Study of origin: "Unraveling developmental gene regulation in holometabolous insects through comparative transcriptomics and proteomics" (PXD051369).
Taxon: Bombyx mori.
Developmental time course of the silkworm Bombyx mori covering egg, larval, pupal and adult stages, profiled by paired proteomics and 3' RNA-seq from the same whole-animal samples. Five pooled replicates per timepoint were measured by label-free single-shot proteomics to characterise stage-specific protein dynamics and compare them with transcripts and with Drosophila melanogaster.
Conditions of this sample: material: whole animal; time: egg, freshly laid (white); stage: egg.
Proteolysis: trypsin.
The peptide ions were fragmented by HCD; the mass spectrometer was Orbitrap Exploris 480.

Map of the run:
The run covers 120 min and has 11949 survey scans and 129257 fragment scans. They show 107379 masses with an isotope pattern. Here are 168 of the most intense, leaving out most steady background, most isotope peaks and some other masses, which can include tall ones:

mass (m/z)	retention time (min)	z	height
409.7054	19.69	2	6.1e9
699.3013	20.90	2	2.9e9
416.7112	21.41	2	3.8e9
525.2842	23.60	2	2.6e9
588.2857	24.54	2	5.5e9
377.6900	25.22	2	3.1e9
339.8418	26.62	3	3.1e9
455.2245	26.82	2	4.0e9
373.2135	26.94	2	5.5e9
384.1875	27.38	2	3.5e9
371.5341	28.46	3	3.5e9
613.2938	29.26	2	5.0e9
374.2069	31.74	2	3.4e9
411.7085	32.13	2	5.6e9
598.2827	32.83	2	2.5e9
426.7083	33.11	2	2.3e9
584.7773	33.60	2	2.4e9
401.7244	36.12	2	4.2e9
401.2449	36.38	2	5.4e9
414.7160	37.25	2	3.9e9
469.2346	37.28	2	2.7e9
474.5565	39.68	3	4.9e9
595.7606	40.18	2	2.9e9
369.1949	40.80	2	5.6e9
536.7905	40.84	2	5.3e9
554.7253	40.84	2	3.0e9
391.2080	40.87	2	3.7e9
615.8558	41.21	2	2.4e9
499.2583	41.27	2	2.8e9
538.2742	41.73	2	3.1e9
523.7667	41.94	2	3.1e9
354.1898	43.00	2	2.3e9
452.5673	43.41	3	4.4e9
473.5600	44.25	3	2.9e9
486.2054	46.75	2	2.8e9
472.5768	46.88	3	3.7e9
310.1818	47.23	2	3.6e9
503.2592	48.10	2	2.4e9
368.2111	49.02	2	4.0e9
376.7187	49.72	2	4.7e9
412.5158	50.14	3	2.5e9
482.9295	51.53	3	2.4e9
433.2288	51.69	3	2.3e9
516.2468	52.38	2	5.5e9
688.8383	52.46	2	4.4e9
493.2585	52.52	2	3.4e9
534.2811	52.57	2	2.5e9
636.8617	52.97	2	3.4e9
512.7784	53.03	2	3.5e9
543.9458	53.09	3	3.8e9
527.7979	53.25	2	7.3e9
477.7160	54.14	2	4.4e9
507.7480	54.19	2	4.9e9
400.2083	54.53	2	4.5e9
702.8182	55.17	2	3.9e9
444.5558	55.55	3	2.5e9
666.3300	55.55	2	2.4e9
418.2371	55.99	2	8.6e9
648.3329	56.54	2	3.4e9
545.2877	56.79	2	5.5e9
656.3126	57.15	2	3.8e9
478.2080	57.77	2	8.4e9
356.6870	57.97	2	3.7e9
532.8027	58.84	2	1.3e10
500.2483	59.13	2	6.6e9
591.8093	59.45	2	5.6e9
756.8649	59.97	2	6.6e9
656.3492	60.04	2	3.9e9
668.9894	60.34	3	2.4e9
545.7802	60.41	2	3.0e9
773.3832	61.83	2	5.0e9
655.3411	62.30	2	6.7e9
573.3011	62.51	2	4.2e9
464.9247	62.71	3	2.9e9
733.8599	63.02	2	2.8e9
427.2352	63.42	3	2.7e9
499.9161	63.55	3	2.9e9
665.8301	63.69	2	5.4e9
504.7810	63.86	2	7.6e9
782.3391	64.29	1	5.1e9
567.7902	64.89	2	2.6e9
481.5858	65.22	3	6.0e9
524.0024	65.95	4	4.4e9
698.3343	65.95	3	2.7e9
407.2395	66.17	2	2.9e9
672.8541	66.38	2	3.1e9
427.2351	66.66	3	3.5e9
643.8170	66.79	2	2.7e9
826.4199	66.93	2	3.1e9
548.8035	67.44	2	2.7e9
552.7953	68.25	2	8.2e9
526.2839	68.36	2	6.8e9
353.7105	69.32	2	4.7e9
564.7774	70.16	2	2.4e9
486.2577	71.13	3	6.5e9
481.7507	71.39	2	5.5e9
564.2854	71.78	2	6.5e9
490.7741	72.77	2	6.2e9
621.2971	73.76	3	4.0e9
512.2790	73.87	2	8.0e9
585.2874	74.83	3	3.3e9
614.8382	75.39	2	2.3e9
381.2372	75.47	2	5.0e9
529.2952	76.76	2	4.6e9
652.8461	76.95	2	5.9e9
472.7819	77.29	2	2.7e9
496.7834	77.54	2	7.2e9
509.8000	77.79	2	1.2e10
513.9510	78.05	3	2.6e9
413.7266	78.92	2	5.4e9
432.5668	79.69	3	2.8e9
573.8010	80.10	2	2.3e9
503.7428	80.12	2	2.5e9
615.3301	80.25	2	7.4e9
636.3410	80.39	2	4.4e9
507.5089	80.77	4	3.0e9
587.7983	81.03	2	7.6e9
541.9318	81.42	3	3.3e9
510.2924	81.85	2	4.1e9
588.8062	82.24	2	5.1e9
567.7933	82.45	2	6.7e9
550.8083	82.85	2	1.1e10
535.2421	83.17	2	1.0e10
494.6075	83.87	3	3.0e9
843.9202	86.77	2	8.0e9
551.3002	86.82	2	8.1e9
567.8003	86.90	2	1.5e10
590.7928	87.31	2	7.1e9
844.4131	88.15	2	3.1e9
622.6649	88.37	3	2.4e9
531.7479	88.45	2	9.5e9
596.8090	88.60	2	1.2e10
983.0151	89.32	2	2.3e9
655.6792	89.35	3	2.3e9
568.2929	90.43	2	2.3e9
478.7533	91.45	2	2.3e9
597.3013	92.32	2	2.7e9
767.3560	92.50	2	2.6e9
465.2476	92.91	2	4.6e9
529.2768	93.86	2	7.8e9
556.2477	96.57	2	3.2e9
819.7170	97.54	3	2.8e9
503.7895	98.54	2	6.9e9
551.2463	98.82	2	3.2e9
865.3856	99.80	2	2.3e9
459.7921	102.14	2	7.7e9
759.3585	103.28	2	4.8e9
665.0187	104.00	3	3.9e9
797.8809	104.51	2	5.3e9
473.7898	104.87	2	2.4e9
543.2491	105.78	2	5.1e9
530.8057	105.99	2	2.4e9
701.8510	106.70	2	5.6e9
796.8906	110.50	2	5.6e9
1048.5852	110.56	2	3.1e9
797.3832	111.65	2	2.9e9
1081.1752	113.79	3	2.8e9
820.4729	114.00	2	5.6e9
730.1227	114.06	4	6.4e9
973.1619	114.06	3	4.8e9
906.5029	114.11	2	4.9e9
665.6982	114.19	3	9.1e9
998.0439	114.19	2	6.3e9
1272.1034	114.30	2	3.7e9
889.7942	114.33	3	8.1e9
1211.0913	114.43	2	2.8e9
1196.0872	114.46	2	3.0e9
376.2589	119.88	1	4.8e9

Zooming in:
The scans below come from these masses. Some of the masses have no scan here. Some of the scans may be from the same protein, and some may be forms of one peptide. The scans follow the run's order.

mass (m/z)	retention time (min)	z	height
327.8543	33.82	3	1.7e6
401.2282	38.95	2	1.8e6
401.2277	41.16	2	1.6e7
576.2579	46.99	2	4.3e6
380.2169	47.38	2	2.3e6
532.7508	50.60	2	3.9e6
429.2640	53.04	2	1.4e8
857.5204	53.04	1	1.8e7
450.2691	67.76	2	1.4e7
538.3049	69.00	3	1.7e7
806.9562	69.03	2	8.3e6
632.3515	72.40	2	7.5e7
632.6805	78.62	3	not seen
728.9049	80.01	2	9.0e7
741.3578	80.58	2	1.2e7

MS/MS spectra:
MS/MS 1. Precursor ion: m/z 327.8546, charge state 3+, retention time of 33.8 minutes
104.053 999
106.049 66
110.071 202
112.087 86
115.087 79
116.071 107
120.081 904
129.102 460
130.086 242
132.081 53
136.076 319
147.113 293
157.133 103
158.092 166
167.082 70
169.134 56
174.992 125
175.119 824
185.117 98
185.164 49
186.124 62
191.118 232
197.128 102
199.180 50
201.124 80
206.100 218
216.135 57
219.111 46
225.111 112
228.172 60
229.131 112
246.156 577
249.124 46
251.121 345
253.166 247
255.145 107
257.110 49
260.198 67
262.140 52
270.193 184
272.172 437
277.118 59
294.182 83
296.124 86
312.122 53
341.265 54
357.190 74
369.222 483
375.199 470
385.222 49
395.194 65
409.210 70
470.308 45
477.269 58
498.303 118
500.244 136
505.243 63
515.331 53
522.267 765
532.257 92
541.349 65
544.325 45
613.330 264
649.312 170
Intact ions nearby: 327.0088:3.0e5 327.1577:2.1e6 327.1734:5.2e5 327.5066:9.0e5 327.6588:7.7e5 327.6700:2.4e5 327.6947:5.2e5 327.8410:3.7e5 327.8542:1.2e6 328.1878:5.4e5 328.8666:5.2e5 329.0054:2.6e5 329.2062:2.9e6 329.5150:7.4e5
First choice: IRVEDPPR (good, 95%)
Protein: Actin-related protein 2 (A0A8R2RAI0)
Peak labels:
104.053 999 none
106.049 66 none
110.071 202 none
112.087 86 immonium R-NH3
115.087 79 none
116.071 107 none
120.081 904 none
129.102 460 none
130.086 242 none
132.081 53 none
136.076 319 none
147.113 293 none
157.133 103 none
158.092 166 y1-NH3
167.082 70 none
169.134 56 none
174.992 125 none
175.119 824 y1
185.117 98 y3++
185.164 49 none
186.124 62 none
191.118 232 none
197.128 102 none
199.180 50 none
201.124 80 none
206.100 218 none
216.135 57 none
219.111 46 none
225.111 112 none
228.172 60 none
229.131 112 none
246.156 577 none
249.124 46 none
251.121 345 none
253.166 247 b2-NH3
255.145 107 y2-NH3
257.110 49 none
260.198 67 none
262.140 52 none
270.193 184 b2
272.172 437 y2
277.118 59 none
294.182 83 none
296.124 86 none
312.122 53 none
341.265 54 a3
357.190 74 none
369.222 483 y3
375.199 470 none
385.222 49 RVE internal
395.194 65 none
409.210 70 none
470.308 45 a4
477.269 58 none
498.303 118 b4
500.244 136 RVED internal
505.243 63 none
515.331 53 none
522.267 765 none
532.257 92 none
541.349 65 none
544.325 45 none
613.330 264 b5
649.312 170 none

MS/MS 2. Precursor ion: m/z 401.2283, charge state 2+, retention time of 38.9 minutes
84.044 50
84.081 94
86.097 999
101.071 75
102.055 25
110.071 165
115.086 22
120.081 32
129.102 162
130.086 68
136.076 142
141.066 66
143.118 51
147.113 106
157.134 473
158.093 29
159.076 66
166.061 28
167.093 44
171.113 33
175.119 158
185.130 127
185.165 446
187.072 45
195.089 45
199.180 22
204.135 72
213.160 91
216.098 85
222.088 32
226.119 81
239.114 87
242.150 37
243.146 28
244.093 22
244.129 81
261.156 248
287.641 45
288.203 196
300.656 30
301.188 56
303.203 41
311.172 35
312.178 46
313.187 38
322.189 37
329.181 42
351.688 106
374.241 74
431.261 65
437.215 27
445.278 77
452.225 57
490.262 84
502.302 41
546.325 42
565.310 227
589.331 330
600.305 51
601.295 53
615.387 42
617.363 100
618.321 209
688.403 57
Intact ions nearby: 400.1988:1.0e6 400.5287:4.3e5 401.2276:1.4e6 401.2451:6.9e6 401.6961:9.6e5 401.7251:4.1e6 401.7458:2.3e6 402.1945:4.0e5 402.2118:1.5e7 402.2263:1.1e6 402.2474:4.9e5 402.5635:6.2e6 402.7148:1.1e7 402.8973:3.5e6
First choice: AN[Deamidated]GLAAVGK (good, 95%)
Protein: Fructose-bisphosphate aldolase (ALD, Q1HPN7)
Peak labels:
84.044 50 none
84.081 94 immonium K-NH3
86.097 999 immonium L/I
101.071 75 none
102.055 25 none
110.071 165 none
115.086 22 none
120.081 32 none
129.102 162 y1-H2O
130.086 68 y1-NH3
136.076 142 none
141.066 66 none
143.118 51 none
147.113 106 y1
157.134 473 none
158.093 29 none
159.076 66 a2
166.061 28 none
167.093 44 none
171.113 33 none
175.119 158 none
185.130 127 none
185.165 446 none
187.072 45 b2
195.089 45 none
199.180 22 none
204.135 72 y2
213.160 91 none
216.098 85 a3
222.088 32 none
226.119 81 none
239.114 87 none
242.150 37 GLA internal
243.146 28 none
244.093 22 b3
244.129 81 none
261.156 248 none
287.641 45 none
288.203 196 none
300.656 30 none
301.188 56 none
303.203 41 y3
311.172 35 none
312.178 46 none
313.187 38 GLAA internal
322.189 37 none
329.181 42 none
351.688 106 none
374.241 74 y4
431.261 65 none
437.215 27 none
445.278 77 y5
452.225 57 none
490.262 84 none
502.302 41 none
546.325 42 none
565.310 227 none
589.331 330 none
600.305 51 none
601.295 53 none
615.387 42 y7
617.363 100 none
618.321 209 none
688.403 57 none

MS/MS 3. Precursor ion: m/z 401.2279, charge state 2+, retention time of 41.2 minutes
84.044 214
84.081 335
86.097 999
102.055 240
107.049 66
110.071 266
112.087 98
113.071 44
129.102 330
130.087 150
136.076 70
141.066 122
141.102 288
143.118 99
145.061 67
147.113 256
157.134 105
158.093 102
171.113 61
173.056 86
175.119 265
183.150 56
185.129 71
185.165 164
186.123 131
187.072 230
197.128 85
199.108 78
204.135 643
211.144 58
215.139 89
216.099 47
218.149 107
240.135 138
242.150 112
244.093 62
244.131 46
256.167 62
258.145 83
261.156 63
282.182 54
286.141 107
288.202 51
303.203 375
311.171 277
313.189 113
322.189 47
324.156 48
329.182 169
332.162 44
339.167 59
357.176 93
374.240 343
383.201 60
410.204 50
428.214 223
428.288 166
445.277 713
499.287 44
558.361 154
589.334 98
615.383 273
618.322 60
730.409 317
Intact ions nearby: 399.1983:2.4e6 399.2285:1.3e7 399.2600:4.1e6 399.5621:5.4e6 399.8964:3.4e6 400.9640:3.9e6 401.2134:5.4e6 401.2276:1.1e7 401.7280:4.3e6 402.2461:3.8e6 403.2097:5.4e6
The same precursor as scan 2, but 2 min later. The peaks in common include scan 2's b2, b3, y1, y2, y3, y4, y5 and y7.
First choice: AN[Deamidated]GLAAVGK (firm, 99%)
Protein: Fructose-bisphosphate aldolase (ALD, Q1HPN7)
Peak labels:
84.044 214 none
84.081 335 immonium K-NH3
86.097 999 immonium L/I
102.055 240 none
107.049 66 none
110.071 266 none
112.087 98 none
113.071 44 none
129.102 330 y1-H2O
130.087 150 y1-NH3
136.076 70 none
141.066 122 none
141.102 288 none
143.118 99 GL-CO internal
145.061 67 N[Deamidated]G-CO internal
147.113 256 y1
157.134 105 LA-CO internal
158.093 102 none
171.113 61 GL internal
173.056 86 N[Deamidated]G internal
175.119 265 none
183.150 56 none
185.129 71 LA internal
185.165 164 none
186.123 131 y2-H2O
187.072 230 b2
197.128 85 none
199.108 78 none
204.135 643 y2
211.144 58 none
215.139 89 none
216.099 47 a3
218.149 107 none
240.135 138 none
242.150 112 GLA internal
244.093 62 b3
244.131 46 none
256.167 62 LAA internal
258.145 83 none
261.156 63 none
282.182 54 none
286.141 107 N[Deamidated]GL internal
288.202 51 none
303.203 375 y3
311.171 277 none
313.189 113 GLAA internal
322.189 47 none
324.156 48 none
329.182 169 a4
332.162 44 none
339.167 59 b4-H2O
357.176 93 b4
374.240 343 y4
383.201 60 none
410.204 50 b5-H2O
428.214 223 b5
428.288 166 none
445.277 713 y5
499.287 44 none
558.361 154 y6
589.334 98 none
615.383 273 y7
618.322 60 none
730.409 317 y8

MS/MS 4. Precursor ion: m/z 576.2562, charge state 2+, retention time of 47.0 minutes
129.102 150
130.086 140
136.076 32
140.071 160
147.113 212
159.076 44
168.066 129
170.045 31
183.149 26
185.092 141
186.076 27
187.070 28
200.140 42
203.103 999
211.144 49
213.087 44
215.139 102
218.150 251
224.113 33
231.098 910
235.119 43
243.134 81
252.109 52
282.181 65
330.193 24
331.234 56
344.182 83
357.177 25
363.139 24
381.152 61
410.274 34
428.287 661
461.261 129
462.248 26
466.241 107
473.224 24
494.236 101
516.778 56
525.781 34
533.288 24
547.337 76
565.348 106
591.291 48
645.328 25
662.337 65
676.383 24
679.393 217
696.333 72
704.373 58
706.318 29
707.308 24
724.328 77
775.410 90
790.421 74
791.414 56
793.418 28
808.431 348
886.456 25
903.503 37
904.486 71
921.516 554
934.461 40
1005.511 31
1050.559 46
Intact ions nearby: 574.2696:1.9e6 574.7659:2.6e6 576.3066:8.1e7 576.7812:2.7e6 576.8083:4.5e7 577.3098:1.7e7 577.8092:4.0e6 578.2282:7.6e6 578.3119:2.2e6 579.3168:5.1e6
First choice: not identified

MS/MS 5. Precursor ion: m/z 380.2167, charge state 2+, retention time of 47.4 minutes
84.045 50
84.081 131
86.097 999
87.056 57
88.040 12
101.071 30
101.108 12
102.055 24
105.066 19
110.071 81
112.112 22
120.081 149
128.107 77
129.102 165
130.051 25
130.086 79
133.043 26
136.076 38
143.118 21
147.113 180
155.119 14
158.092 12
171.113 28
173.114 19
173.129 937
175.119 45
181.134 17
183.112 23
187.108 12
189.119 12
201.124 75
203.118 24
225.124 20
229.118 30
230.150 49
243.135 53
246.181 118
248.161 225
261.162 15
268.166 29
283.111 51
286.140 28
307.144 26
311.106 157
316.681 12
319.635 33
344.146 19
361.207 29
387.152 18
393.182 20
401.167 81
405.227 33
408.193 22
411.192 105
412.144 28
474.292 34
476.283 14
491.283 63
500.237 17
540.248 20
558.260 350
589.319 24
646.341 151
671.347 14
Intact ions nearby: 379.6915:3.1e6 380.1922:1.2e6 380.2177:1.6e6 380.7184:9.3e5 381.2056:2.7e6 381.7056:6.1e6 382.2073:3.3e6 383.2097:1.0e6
First choice: IGDIDVK (good, 95%)
Protein: Actin-related protein 2 (A0A8R2RAI0)
Peak labels:
84.045 50 none
84.081 131 immonium K-NH3
86.097 999 immonium L/I
87.056 57 none
88.040 12 immonium D
101.071 30 none
101.108 12 immonium K
102.055 24 none
105.066 19 none
110.071 81 none
112.112 22 none
120.081 149 none
128.107 77 none
129.102 165 y1-H2O
130.051 25 none
130.086 79 y1-NH3
133.043 26 none
136.076 38 none
143.118 21 a2
147.113 180 y1
155.119 14 none
158.092 12 none
171.113 28 b2
173.114 19 none
173.129 937 none
175.119 45 none
181.134 17 none
183.112 23 none
187.108 12 none
189.119 12 none
201.124 75 none
203.118 24 none
225.124 20 none
229.118 30 none
230.150 49 none
243.135 53 none
246.181 118 y2
248.161 225 none
261.162 15 none
268.166 29 none
283.111 51 none
286.140 28 b3
307.144 26 none
311.106 157 none
316.681 12 none
319.635 33 none
344.146 19 DID internal
361.207 29 y3
387.152 18 none
393.182 20 none
401.167 81 GDID internal
405.227 33 none
408.193 22 none
411.192 105 none
412.144 28 none
474.292 34 y4
476.283 14 none
491.283 63 none
500.237 17 none
540.248 20 none
558.260 350 none
589.319 24 y5
646.341 151 y6
671.347 14 none

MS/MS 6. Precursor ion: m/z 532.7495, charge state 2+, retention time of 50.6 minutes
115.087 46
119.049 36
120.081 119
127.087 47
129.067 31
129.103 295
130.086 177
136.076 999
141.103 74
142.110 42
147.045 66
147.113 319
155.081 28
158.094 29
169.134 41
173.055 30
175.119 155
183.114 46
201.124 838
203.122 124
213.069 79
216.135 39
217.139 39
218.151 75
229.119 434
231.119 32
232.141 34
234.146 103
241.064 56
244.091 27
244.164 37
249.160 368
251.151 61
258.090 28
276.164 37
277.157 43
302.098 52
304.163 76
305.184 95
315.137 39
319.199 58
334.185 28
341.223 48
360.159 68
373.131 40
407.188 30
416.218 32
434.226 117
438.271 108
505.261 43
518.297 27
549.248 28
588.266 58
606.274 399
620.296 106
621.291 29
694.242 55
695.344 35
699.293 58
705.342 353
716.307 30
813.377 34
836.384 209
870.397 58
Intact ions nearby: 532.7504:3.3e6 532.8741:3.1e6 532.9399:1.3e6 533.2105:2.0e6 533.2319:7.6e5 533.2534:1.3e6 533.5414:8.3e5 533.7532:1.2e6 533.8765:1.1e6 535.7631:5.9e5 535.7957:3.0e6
First choice: DLMVGDEASK (firm, 99%)
Protein: Actin-related protein 2 (A0A8R2RAI0)
Peak labels:
115.087 46 none
119.049 36 none
120.081 119 none
127.087 47 none
129.067 31 none
129.103 295 y1-H2O
130.086 177 y1-NH3
136.076 999 none
141.103 74 none
142.110 42 none
147.045 66 none
147.113 319 y1
155.081 28 none
158.094 29 none
169.134 41 none
173.055 30 GD internal
175.119 155 none
183.114 46 none
201.124 838 a2
203.122 124 MV-CO internal
213.069 79 none
216.135 39 y2-H2O
217.139 39 none
218.151 75 none
229.119 434 b2
231.119 32 MV internal
232.141 34 none
234.146 103 y2
241.064 56 none
244.091 27 none
244.164 37 none
249.160 368 none
251.151 61 none
258.090 28 none
276.164 37 none
277.157 43 none
302.098 52 GDE internal
304.163 76 none
305.184 95 y3
315.137 39 none
319.199 58 none
334.185 28 none
341.223 48 none
360.159 68 b3
373.131 40 none
407.188 30 none
416.218 32 y4-H2O
434.226 117 y4
438.271 108 none
505.261 43 none
518.297 27 none
549.248 28 y5
588.266 58 y6-H2O
606.274 399 y6
620.296 106 none
621.291 29 none
694.242 55 none
695.344 35 none
699.293 58 none
705.342 353 y7
716.307 30 none
813.377 34 none
836.384 209 y8
870.397 58 none

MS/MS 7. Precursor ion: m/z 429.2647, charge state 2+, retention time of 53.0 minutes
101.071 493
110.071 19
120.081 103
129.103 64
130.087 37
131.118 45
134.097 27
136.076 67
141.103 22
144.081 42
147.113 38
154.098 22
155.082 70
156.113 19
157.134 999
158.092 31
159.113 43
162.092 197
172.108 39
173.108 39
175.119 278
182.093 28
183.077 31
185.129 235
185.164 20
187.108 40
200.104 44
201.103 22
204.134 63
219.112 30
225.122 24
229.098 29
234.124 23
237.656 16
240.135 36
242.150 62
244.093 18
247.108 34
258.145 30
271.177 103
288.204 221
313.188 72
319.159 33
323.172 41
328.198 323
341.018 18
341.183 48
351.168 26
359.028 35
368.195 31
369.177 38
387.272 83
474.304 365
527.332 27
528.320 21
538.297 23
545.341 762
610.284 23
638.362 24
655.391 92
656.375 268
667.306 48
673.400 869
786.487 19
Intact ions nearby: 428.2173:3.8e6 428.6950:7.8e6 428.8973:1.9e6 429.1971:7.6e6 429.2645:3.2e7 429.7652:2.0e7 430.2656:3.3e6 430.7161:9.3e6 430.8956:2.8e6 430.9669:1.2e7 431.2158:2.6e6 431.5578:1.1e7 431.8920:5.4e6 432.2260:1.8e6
First choice: ALQASVLR (firm, 99%)
Protein: Fructose-bisphosphate aldolase (ALD, Q1HPN7)
Peak labels:
101.071 493 immonium Q
110.071 19 none
120.081 103 none
129.103 64 none
130.087 37 none
131.118 45 none
134.097 27 none
136.076 67 none
141.103 22 none
144.081 42 none
147.113 38 none
154.098 22 none
155.082 70 none
156.113 19 none
157.134 999 a2
158.092 31 y1-NH3
159.113 43 SV-CO internal
162.092 197 none
172.108 39 QA-CO internal
173.108 39 none
175.119 278 y1
182.093 28 none
183.077 31 none
185.129 235 b2
185.164 20 none
187.108 40 SV internal
200.104 44 QA internal
201.103 22 none
204.134 63 none
219.112 30 none
225.122 24 none
229.098 29 none
234.124 23 none
237.656 16 y4++
240.135 36 ASV-H2O internal
242.150 62 LQ internal
244.093 18 none
247.108 34 none
258.145 30 ASV internal
271.177 103 y2-NH3
288.204 221 y2
313.188 72 b3
319.159 33 none
323.172 41 none
328.198 323 y6-H2O++
341.018 18 none
341.183 48 none
351.168 26 none
359.028 35 none
368.195 31 none
369.177 38 none
387.272 83 y3
474.304 365 y4
527.332 27 y5-H2O
528.320 21 y5-NH3
538.297 23 none
545.341 762 y5
610.284 23 none
638.362 24 none
655.391 92 y6-H2O
656.375 268 y6-NH3
667.306 48 none
673.400 869 y6
786.487 19 y7

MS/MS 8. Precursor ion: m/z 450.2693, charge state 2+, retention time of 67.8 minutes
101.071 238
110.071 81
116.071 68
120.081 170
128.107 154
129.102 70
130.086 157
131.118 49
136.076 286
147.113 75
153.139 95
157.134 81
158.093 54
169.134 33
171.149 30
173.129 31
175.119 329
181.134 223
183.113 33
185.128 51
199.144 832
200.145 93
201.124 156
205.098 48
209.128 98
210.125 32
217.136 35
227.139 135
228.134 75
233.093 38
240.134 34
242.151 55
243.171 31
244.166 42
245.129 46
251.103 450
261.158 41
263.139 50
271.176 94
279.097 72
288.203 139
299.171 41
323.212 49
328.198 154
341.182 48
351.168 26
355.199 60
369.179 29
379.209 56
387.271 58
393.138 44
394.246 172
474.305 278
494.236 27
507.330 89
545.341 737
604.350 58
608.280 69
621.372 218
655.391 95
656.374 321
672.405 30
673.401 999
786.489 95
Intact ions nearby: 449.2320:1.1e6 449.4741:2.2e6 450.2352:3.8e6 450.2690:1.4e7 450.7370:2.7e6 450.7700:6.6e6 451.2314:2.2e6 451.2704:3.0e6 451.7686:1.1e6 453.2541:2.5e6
Relative to scan 7, this peptide measures about 42.01 Da heavier. The peaks in common include that scan's y1, y2, y3, y4, y5, y6 and y7. Moved by the same mass: scan 7's b2 to 227.14, b3 to 355.20.
First choice: [Acetyl]-ALQASVLR (good, 85%)
Protein: Fructose-bisphosphate aldolase (ALD, Q1HPN7)
Peak labels:
101.071 238 immonium Q
110.071 81 none
116.071 68 none
120.081 170 none
128.107 154 none
129.102 70 none
130.086 157 none
131.118 49 none
136.076 286 none
147.113 75 none
153.139 95 none
157.134 81 none
158.093 54 y1-NH3
169.134 33 none
171.149 30 none
173.129 31 none
175.119 329 y1
181.134 223 none
183.113 33 none
185.128 51 none
199.144 832 a2
200.145 93 a2 isotope
201.124 156 none
205.098 48 none
209.128 98 b2-H2O
210.125 32 none
217.136 35 none
227.139 135 b2
228.134 75 none
233.093 38 none
240.134 34 none
242.151 55 LQ internal
243.171 31 none
244.166 42 none
245.129 46 none
251.103 450 none
261.158 41 none
263.139 50 none
271.176 94 y2-NH3
279.097 72 none
288.203 139 y2
299.171 41 none
323.212 49 none
328.198 154 y6-H2O++
341.182 48 none
351.168 26 none
355.199 60 b3
369.179 29 none
379.209 56 none
387.271 58 y3
393.138 44 none
394.246 172 none
474.305 278 y4
494.236 27 none
507.330 89 none
545.341 737 y5
604.350 58 none
608.280 69 none
621.372 218 none
655.391 95 y6-H2O
656.374 321 y6-NH3
672.405 30 none
673.401 999 y6
786.489 95 y7

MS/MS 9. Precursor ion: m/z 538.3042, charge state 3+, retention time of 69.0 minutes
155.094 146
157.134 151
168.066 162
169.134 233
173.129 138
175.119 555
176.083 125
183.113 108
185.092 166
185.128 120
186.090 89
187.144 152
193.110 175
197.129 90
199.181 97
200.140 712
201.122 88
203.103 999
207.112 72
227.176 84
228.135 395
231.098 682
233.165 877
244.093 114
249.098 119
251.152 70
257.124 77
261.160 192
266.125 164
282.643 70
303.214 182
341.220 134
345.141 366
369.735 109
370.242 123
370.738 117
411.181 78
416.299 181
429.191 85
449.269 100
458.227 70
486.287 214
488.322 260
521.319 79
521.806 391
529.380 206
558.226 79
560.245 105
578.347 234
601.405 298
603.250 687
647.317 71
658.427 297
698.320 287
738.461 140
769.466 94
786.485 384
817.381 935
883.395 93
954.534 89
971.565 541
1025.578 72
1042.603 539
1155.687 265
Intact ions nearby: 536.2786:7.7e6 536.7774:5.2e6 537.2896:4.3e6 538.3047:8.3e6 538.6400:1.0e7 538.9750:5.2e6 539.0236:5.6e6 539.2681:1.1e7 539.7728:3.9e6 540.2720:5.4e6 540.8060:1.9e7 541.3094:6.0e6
First choice: TENILAGQQELIKR (firm, 99%)
Protein: Fructose-bisphosphate aldolase (ALD, Q1HPN7)
Peak labels:
155.094 146 none
157.134 151 LA-CO internal
168.066 162 none
169.134 233 none
173.129 138 none
175.119 555 y1
176.083 125 none
183.113 108 none
185.092 166 none
185.128 120 LA internal
186.090 89 GQ internal
187.144 152 none
193.110 175 none
197.129 90 none
199.181 97 IL-CO internal
200.140 712 y3-NH3++
201.122 88 none
203.103 999 a2
207.112 72 none
227.176 84 IL internal
228.135 395 NI internal
231.098 682 b2
233.165 877 none
244.093 114 EN internal
249.098 119 none
251.152 70 none
257.124 77 QQ internal
261.160 192 none
266.125 164 none
282.643 70 none
303.214 182 y2
341.220 134 NIL internal
345.141 366 b3
369.735 109 none
370.242 123 none
370.738 117 none
411.181 78 none
416.299 181 y3
429.191 85 none
449.269 100 none
458.227 70 b4
486.287 214 y8++
488.322 260 none
521.319 79 none
521.806 391 y9++
529.380 206 y4
558.226 79 none
560.245 105 none
578.347 234 y10++
601.405 298 none
603.250 687 none
647.317 71 none
658.427 297 y5
698.320 287 none
738.461 140 none
769.466 94 y6-NH3
786.485 384 y6
817.381 935 none
883.395 93 none
954.534 89 y8-NH3
971.565 541 y8
1025.578 72 y9-NH3
1042.603 539 y9
1155.687 265 y10

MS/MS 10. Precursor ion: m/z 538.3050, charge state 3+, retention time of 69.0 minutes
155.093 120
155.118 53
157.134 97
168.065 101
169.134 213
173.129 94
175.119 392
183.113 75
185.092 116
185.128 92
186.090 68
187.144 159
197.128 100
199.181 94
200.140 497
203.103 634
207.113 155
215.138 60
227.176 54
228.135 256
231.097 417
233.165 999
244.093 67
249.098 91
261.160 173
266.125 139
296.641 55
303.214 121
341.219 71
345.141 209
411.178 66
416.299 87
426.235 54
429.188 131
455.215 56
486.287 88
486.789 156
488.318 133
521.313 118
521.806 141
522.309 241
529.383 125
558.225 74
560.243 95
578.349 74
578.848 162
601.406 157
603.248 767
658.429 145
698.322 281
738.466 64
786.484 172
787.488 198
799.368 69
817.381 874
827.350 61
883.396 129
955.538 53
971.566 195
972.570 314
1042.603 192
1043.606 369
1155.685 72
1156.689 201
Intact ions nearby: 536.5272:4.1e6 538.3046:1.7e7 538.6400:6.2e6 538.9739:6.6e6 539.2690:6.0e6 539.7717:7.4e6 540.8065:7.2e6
Same precursor as scan 9 and at about the same time. Shared peaks include that scan's y5, y6, y8, y8++, y9, y9++, y10 and y10++.
First choice: TENILAGQQELIKR (firm, 99%)
Protein: Fructose-bisphosphate aldolase (ALD, Q1HPN7)
Peak labels:
155.093 120 none
155.118 53 none
157.134 97 none
168.065 101 none
169.134 213 none
173.129 94 none
175.119 392 y1
183.113 75 none
185.092 116 none
185.128 92 none
186.090 68 none
187.144 159 none
197.128 100 none
199.181 94 none
200.140 497 y3-NH3++
203.103 634 a2
207.113 155 none
215.138 60 none
227.176 54 none
228.135 256 none
231.097 417 b2
233.165 999 none
244.093 67 none
249.098 91 none
261.160 173 none
266.125 139 none
296.641 55 none
303.214 121 y2
341.219 71 NIL internal
345.141 209 b3
411.178 66 none
416.299 87 y3
426.235 54 none
429.188 131 none
455.215 56 none
486.287 88 y8++
486.789 156 none
488.318 133 none
521.313 118 none
521.806 141 y9++
522.309 241 none
529.383 125 y4
558.225 74 none
560.243 95 none
578.349 74 y10++
578.848 162 none
601.406 157 none
603.248 767 none
658.429 145 y5
698.322 281 none
738.466 64 none
786.484 172 y6
787.488 198 none
799.368 69 none
817.381 874 none
827.350 61 none
883.396 129 none
955.538 53 none
971.566 195 y8
972.570 314 none
1042.603 192 y9
1043.606 369 none
1155.685 72 y10
1156.689 201 none

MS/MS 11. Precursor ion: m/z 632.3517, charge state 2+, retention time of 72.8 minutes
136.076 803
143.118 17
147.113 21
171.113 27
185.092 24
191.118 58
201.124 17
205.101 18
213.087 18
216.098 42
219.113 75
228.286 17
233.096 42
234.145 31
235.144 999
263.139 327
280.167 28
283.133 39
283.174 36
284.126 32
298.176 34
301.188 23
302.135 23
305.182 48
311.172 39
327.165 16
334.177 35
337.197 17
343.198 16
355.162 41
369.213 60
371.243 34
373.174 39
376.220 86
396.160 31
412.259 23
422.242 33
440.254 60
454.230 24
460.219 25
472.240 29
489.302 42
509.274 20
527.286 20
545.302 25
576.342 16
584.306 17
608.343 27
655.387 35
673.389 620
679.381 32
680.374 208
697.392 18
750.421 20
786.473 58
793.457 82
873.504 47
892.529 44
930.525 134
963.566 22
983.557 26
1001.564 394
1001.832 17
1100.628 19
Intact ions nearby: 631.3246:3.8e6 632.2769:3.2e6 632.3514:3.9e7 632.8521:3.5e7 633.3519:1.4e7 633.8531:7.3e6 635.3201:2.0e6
First choice: YVAGSIPSLAASK (firm, 99%)
Protein: Fructose-bisphosphate aldolase (ALD, Q1HPN7)
Peak labels:
136.076 803 immonium Y
143.118 17 VA-CO internal
147.113 21 y1
171.113 27 VA internal
185.092 24 PS internal
191.118 58 none
201.124 17 SI internal
205.101 18 none
213.087 18 none
216.098 42 AGS internal
219.113 75 none
228.286 17 none
233.096 42 none
234.145 31 y2
235.144 999 a2
263.139 327 b2
280.167 28 SIP-H2O internal
283.133 39 none
283.174 36 none
284.126 32 none
298.176 34 SIP internal
301.188 23 none
302.135 23 none
305.182 48 y3
311.172 39 none
327.165 16 none
334.177 35 b3
337.197 17 y7++
343.198 16 SLAA internal
355.162 41 none
369.213 60 PSLA internal
371.243 34 none
373.174 39 none
376.220 86 y4
396.160 31 none
412.259 23 none
422.242 33 none
440.254 60 PSLAA internal
454.230 24 none
460.219 25 b5-H2O
472.240 29 none
489.302 42 y5
509.274 20 none
527.286 20 PSLAAS internal
545.302 25 none
576.342 16 none
584.306 17 none
608.343 27 none
655.387 35 none
673.389 620 y7
679.381 32 none
680.374 208 none
697.392 18 none
750.421 20 none
786.473 58 y8
793.457 82 none
873.504 47 y9
892.529 44 none
930.525 134 y10
963.566 22 none
983.557 26 y11-H2O
1001.564 394 y11
1001.832 17 none
1100.628 19 y12
Likely co-fragmented peptide: ETAAVIPPDVPR, 2+, precursor 632.85. Ions: b3 302.14, y3 371.24, b4 373.17, b5 472.24, y6 680.37, y7 793.46, y8 892.53, y9 963.57

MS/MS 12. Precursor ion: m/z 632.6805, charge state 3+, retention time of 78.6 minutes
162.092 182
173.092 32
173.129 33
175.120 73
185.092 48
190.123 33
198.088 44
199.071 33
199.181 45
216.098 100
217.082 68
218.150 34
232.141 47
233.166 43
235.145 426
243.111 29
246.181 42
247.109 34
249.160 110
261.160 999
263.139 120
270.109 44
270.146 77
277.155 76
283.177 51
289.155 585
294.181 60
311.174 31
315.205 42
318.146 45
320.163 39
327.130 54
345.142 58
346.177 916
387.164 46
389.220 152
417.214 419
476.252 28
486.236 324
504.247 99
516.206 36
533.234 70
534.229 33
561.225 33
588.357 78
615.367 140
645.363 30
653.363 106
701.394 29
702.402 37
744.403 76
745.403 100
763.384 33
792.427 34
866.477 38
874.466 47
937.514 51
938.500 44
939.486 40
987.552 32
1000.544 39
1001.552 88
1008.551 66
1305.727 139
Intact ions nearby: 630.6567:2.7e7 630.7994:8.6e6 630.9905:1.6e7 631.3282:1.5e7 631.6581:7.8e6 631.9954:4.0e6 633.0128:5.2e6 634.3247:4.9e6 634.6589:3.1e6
First choice: YVAGSIPSLAASK[Carbamidomethyl]SNFVK (speculative, 35%)
Protein: Fructose-bisphosphate aldolase (ALD, Q1HPN7), if the peptide is right
Peak labels:
162.092 182 none
173.092 32 none
173.129 33 none
175.120 73 none
185.092 48 none
190.123 33 none
198.088 44 AGS-H2O internal
199.071 33 none
199.181 45 none
216.098 100 AGS internal
217.082 68 none
218.150 34 none
232.141 47 none
233.166 43 none
235.145 426 a2
243.111 29 none
246.181 42 y2
247.109 34 none
249.160 110 none
261.160 999 none
263.139 120 b2
270.109 44 none
270.146 77 none
277.155 76 none
283.177 51 none
289.155 585 y5-NH3++
294.181 60 none
311.174 31 none
315.205 42 none
318.146 45 none
320.163 39 none
327.130 54 none
345.142 58 none
346.177 916 none
387.164 46 none
389.220 152 none
417.214 419 none
476.252 28 none
486.236 324 none
504.247 99 none
516.206 36 none
533.234 70 none
534.229 33 none
561.225 33 none
588.357 78 none
615.367 140 none
645.363 30 none
653.363 106 y12++
701.394 29 y13-NH3++
702.402 37 none
744.403 76 none
745.403 100 none
763.384 33 none
792.427 34 none
866.477 38 y7
874.466 47 none
937.514 51 y8
938.500 44 none
939.486 40 none
987.552 32 none
1000.544 39 none
1001.552 88 none
1008.551 66 y9
1305.727 139 y12

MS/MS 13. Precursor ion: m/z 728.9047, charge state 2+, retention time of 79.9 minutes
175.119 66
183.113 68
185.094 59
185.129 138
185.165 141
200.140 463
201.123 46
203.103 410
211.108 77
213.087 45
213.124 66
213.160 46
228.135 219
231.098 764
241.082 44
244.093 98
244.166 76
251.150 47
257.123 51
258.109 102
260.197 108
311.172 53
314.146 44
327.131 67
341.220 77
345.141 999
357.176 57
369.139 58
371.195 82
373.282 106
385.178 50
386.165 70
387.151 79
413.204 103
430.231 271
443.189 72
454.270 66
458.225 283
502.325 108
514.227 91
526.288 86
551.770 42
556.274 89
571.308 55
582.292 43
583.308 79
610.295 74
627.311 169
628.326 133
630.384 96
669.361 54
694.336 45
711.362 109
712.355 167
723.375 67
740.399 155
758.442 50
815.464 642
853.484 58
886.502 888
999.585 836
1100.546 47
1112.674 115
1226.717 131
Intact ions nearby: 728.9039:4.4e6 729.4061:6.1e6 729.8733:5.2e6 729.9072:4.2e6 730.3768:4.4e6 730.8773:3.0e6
Compared with scan 9, the neutral mass is about 156.10 Da lighter. Shared peaks include that scan's b2, b3 and b4. Moved by the same mass: scan 9's y3 to 260.20 (y2 here), y4 to 373.28 (y3 here), y5 to 502.33 (y4 here), y6 to 630.38 (y5 here), y8 to 815.46 (y7 here).
First choice: TENILAGQQELIK (firm, 99%)
Protein: Fructose-bisphosphate aldolase (ALD, Q1HPN7)
Peak labels:
175.119 66 none
183.113 68 none
185.094 59 none
185.129 138 LA internal
185.165 141 none
200.140 463 NI-CO internal
201.123 46 none
203.103 410 a2
211.108 77 none
213.087 45 b2-H2O
213.124 66 none
213.160 46 none
228.135 219 NI internal
231.098 764 b2
241.082 44 none
244.093 98 EN internal
244.166 76 none
251.150 47 none
257.123 51 QQ internal
258.109 102 QE internal
260.197 108 y2
311.172 53 none
314.146 44 GQQ internal
327.131 67 b3-H2O
341.220 77 NIL internal
345.141 999 b3
357.176 57 ENI internal
369.139 58 none
371.195 82 QEL internal
373.282 106 y3
385.178 50 none
386.165 70 QQE internal
387.151 79 none
413.204 103 none
430.231 271 a4
443.189 72 GQQE internal
454.270 66 none
458.225 283 b4
502.325 108 y4
514.227 91 none
526.288 86 none
551.770 42 none
556.274 89 none
571.308 55 b5
582.292 43 none
583.308 79 none
610.295 74 none
627.311 169 none
628.326 133 none
630.384 96 y5
669.361 54 none
694.336 45 none
711.362 109 none
712.355 167 none
723.375 67 none
740.399 155 none
758.442 50 y6
815.464 642 y7
853.484 58 none
886.502 888 y8
999.585 836 y9
1100.546 47 none
1112.674 115 y10
1226.717 131 y11

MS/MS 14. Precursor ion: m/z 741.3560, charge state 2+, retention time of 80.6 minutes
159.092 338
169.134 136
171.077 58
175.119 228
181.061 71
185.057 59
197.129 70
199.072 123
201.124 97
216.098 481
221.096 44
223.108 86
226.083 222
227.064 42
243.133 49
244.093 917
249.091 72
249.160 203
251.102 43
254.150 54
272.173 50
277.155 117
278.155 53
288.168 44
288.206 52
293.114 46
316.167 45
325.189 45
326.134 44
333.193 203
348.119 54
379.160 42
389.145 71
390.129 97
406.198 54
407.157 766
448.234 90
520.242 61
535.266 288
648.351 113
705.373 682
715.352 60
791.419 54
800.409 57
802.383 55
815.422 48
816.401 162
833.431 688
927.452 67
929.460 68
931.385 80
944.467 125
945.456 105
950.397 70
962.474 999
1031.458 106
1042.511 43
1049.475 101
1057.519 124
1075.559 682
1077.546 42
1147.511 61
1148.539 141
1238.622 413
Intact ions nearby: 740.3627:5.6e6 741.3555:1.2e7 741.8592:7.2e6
First choice: NEYLEQGLSC[Carbamidomethyl]LR (firm, 99%)
Protein: Actin-related protein 2 (A0A8R2RAI0)
Peak labels:
159.092 338 none
169.134 136 none
171.077 58 none
175.119 228 y1
181.061 71 none
185.057 59 none
197.129 70 none
199.072 123 none
201.124 97 LS internal
216.098 481 a2
221.096 44 none
223.108 86 none
226.083 222 b2-H2O
227.064 42 b2-NH3
243.133 49 LE internal
244.093 917 b2
249.091 72 none
249.160 203 YL-CO internal
251.102 43 none
254.150 54 none
272.173 50 none
277.155 117 YL internal
278.155 53 none
288.168 44 none
288.206 52 y2
293.114 46 EY internal
316.167 45 none
325.189 45 none
326.134 44 none
333.193 203 none
348.119 54 none
379.160 42 a3
389.145 71 b3-H2O
390.129 97 b3-NH3
406.198 54 EYL internal
407.157 766 b3
448.234 90 y3
520.242 61 b4
535.266 288 y4
648.351 113 y5
705.373 682 y6
715.352 60 none
791.419 54 none
800.409 57 none
802.383 55 none
815.422 48 y7-H2O
816.401 162 y7-NH3
833.431 688 y7
927.452 67 none
929.460 68 none
931.385 80 none
944.467 125 y8-H2O
945.456 105 y8-NH3
950.397 70 none
962.474 999 y8
1031.458 106 none
1042.511 43 none
1049.475 101 none
1057.519 124 none
1075.559 682 y9
1077.546 42 none
1147.511 61 none
1148.539 141 none
1238.622 413 y10

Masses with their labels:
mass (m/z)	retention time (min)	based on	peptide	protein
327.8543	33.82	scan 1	IRVEDPPR	Actin-related protein 2 (A0A8R2RAI0)
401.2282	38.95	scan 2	AN[Deamidated]GLAAVGK	ALD
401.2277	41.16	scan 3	AN[Deamidated]GLAAVGK	ALD
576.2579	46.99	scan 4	unknown	-
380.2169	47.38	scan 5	IGDIDVK	Actin-related protein 2 (A0A8R2RAI0)
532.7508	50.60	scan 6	DLMVGDEASK	Actin-related protein 2 (A0A8R2RAI0)
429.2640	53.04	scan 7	ALQASVLR	ALD
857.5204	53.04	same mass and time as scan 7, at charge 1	ALQASVLR	ALD
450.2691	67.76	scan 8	[Acetyl]-ALQASVLR	ALD
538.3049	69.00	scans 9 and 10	TENILAGQQELIKR	ALD
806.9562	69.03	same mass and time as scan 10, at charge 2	TENILAGQQELIKR	ALD
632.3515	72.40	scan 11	YVAGSIPSLAASK	ALD
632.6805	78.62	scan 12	YVAGSIPSLAASK[Carbamidomethyl]SNFVK (only a guess)	ALD, if the peptide is right
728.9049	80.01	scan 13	TENILAGQQELIK	ALD
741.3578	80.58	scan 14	NEYLEQGLSC[Carbamidomethyl]LR	Actin-related protein 2 (A0A8R2RAI0)

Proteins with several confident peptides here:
- Scans 1, 5, 6 and 14: 4 peptides of Actin-related protein 2 (A0A8R2RAI0). These scans cover residues 47-53, 59-68, 347-354 and 381-392 of its 399 residues.
- Scans 2, 3, 7, 8, 9, 10, 11 and 13: 5 peptides of Fructose-bisphosphate aldolase (ALD, Q1HPN7). These scans cover residues 305-312, 318-331 and 334-355 of its 364 residues. Scan 12 may belong here too.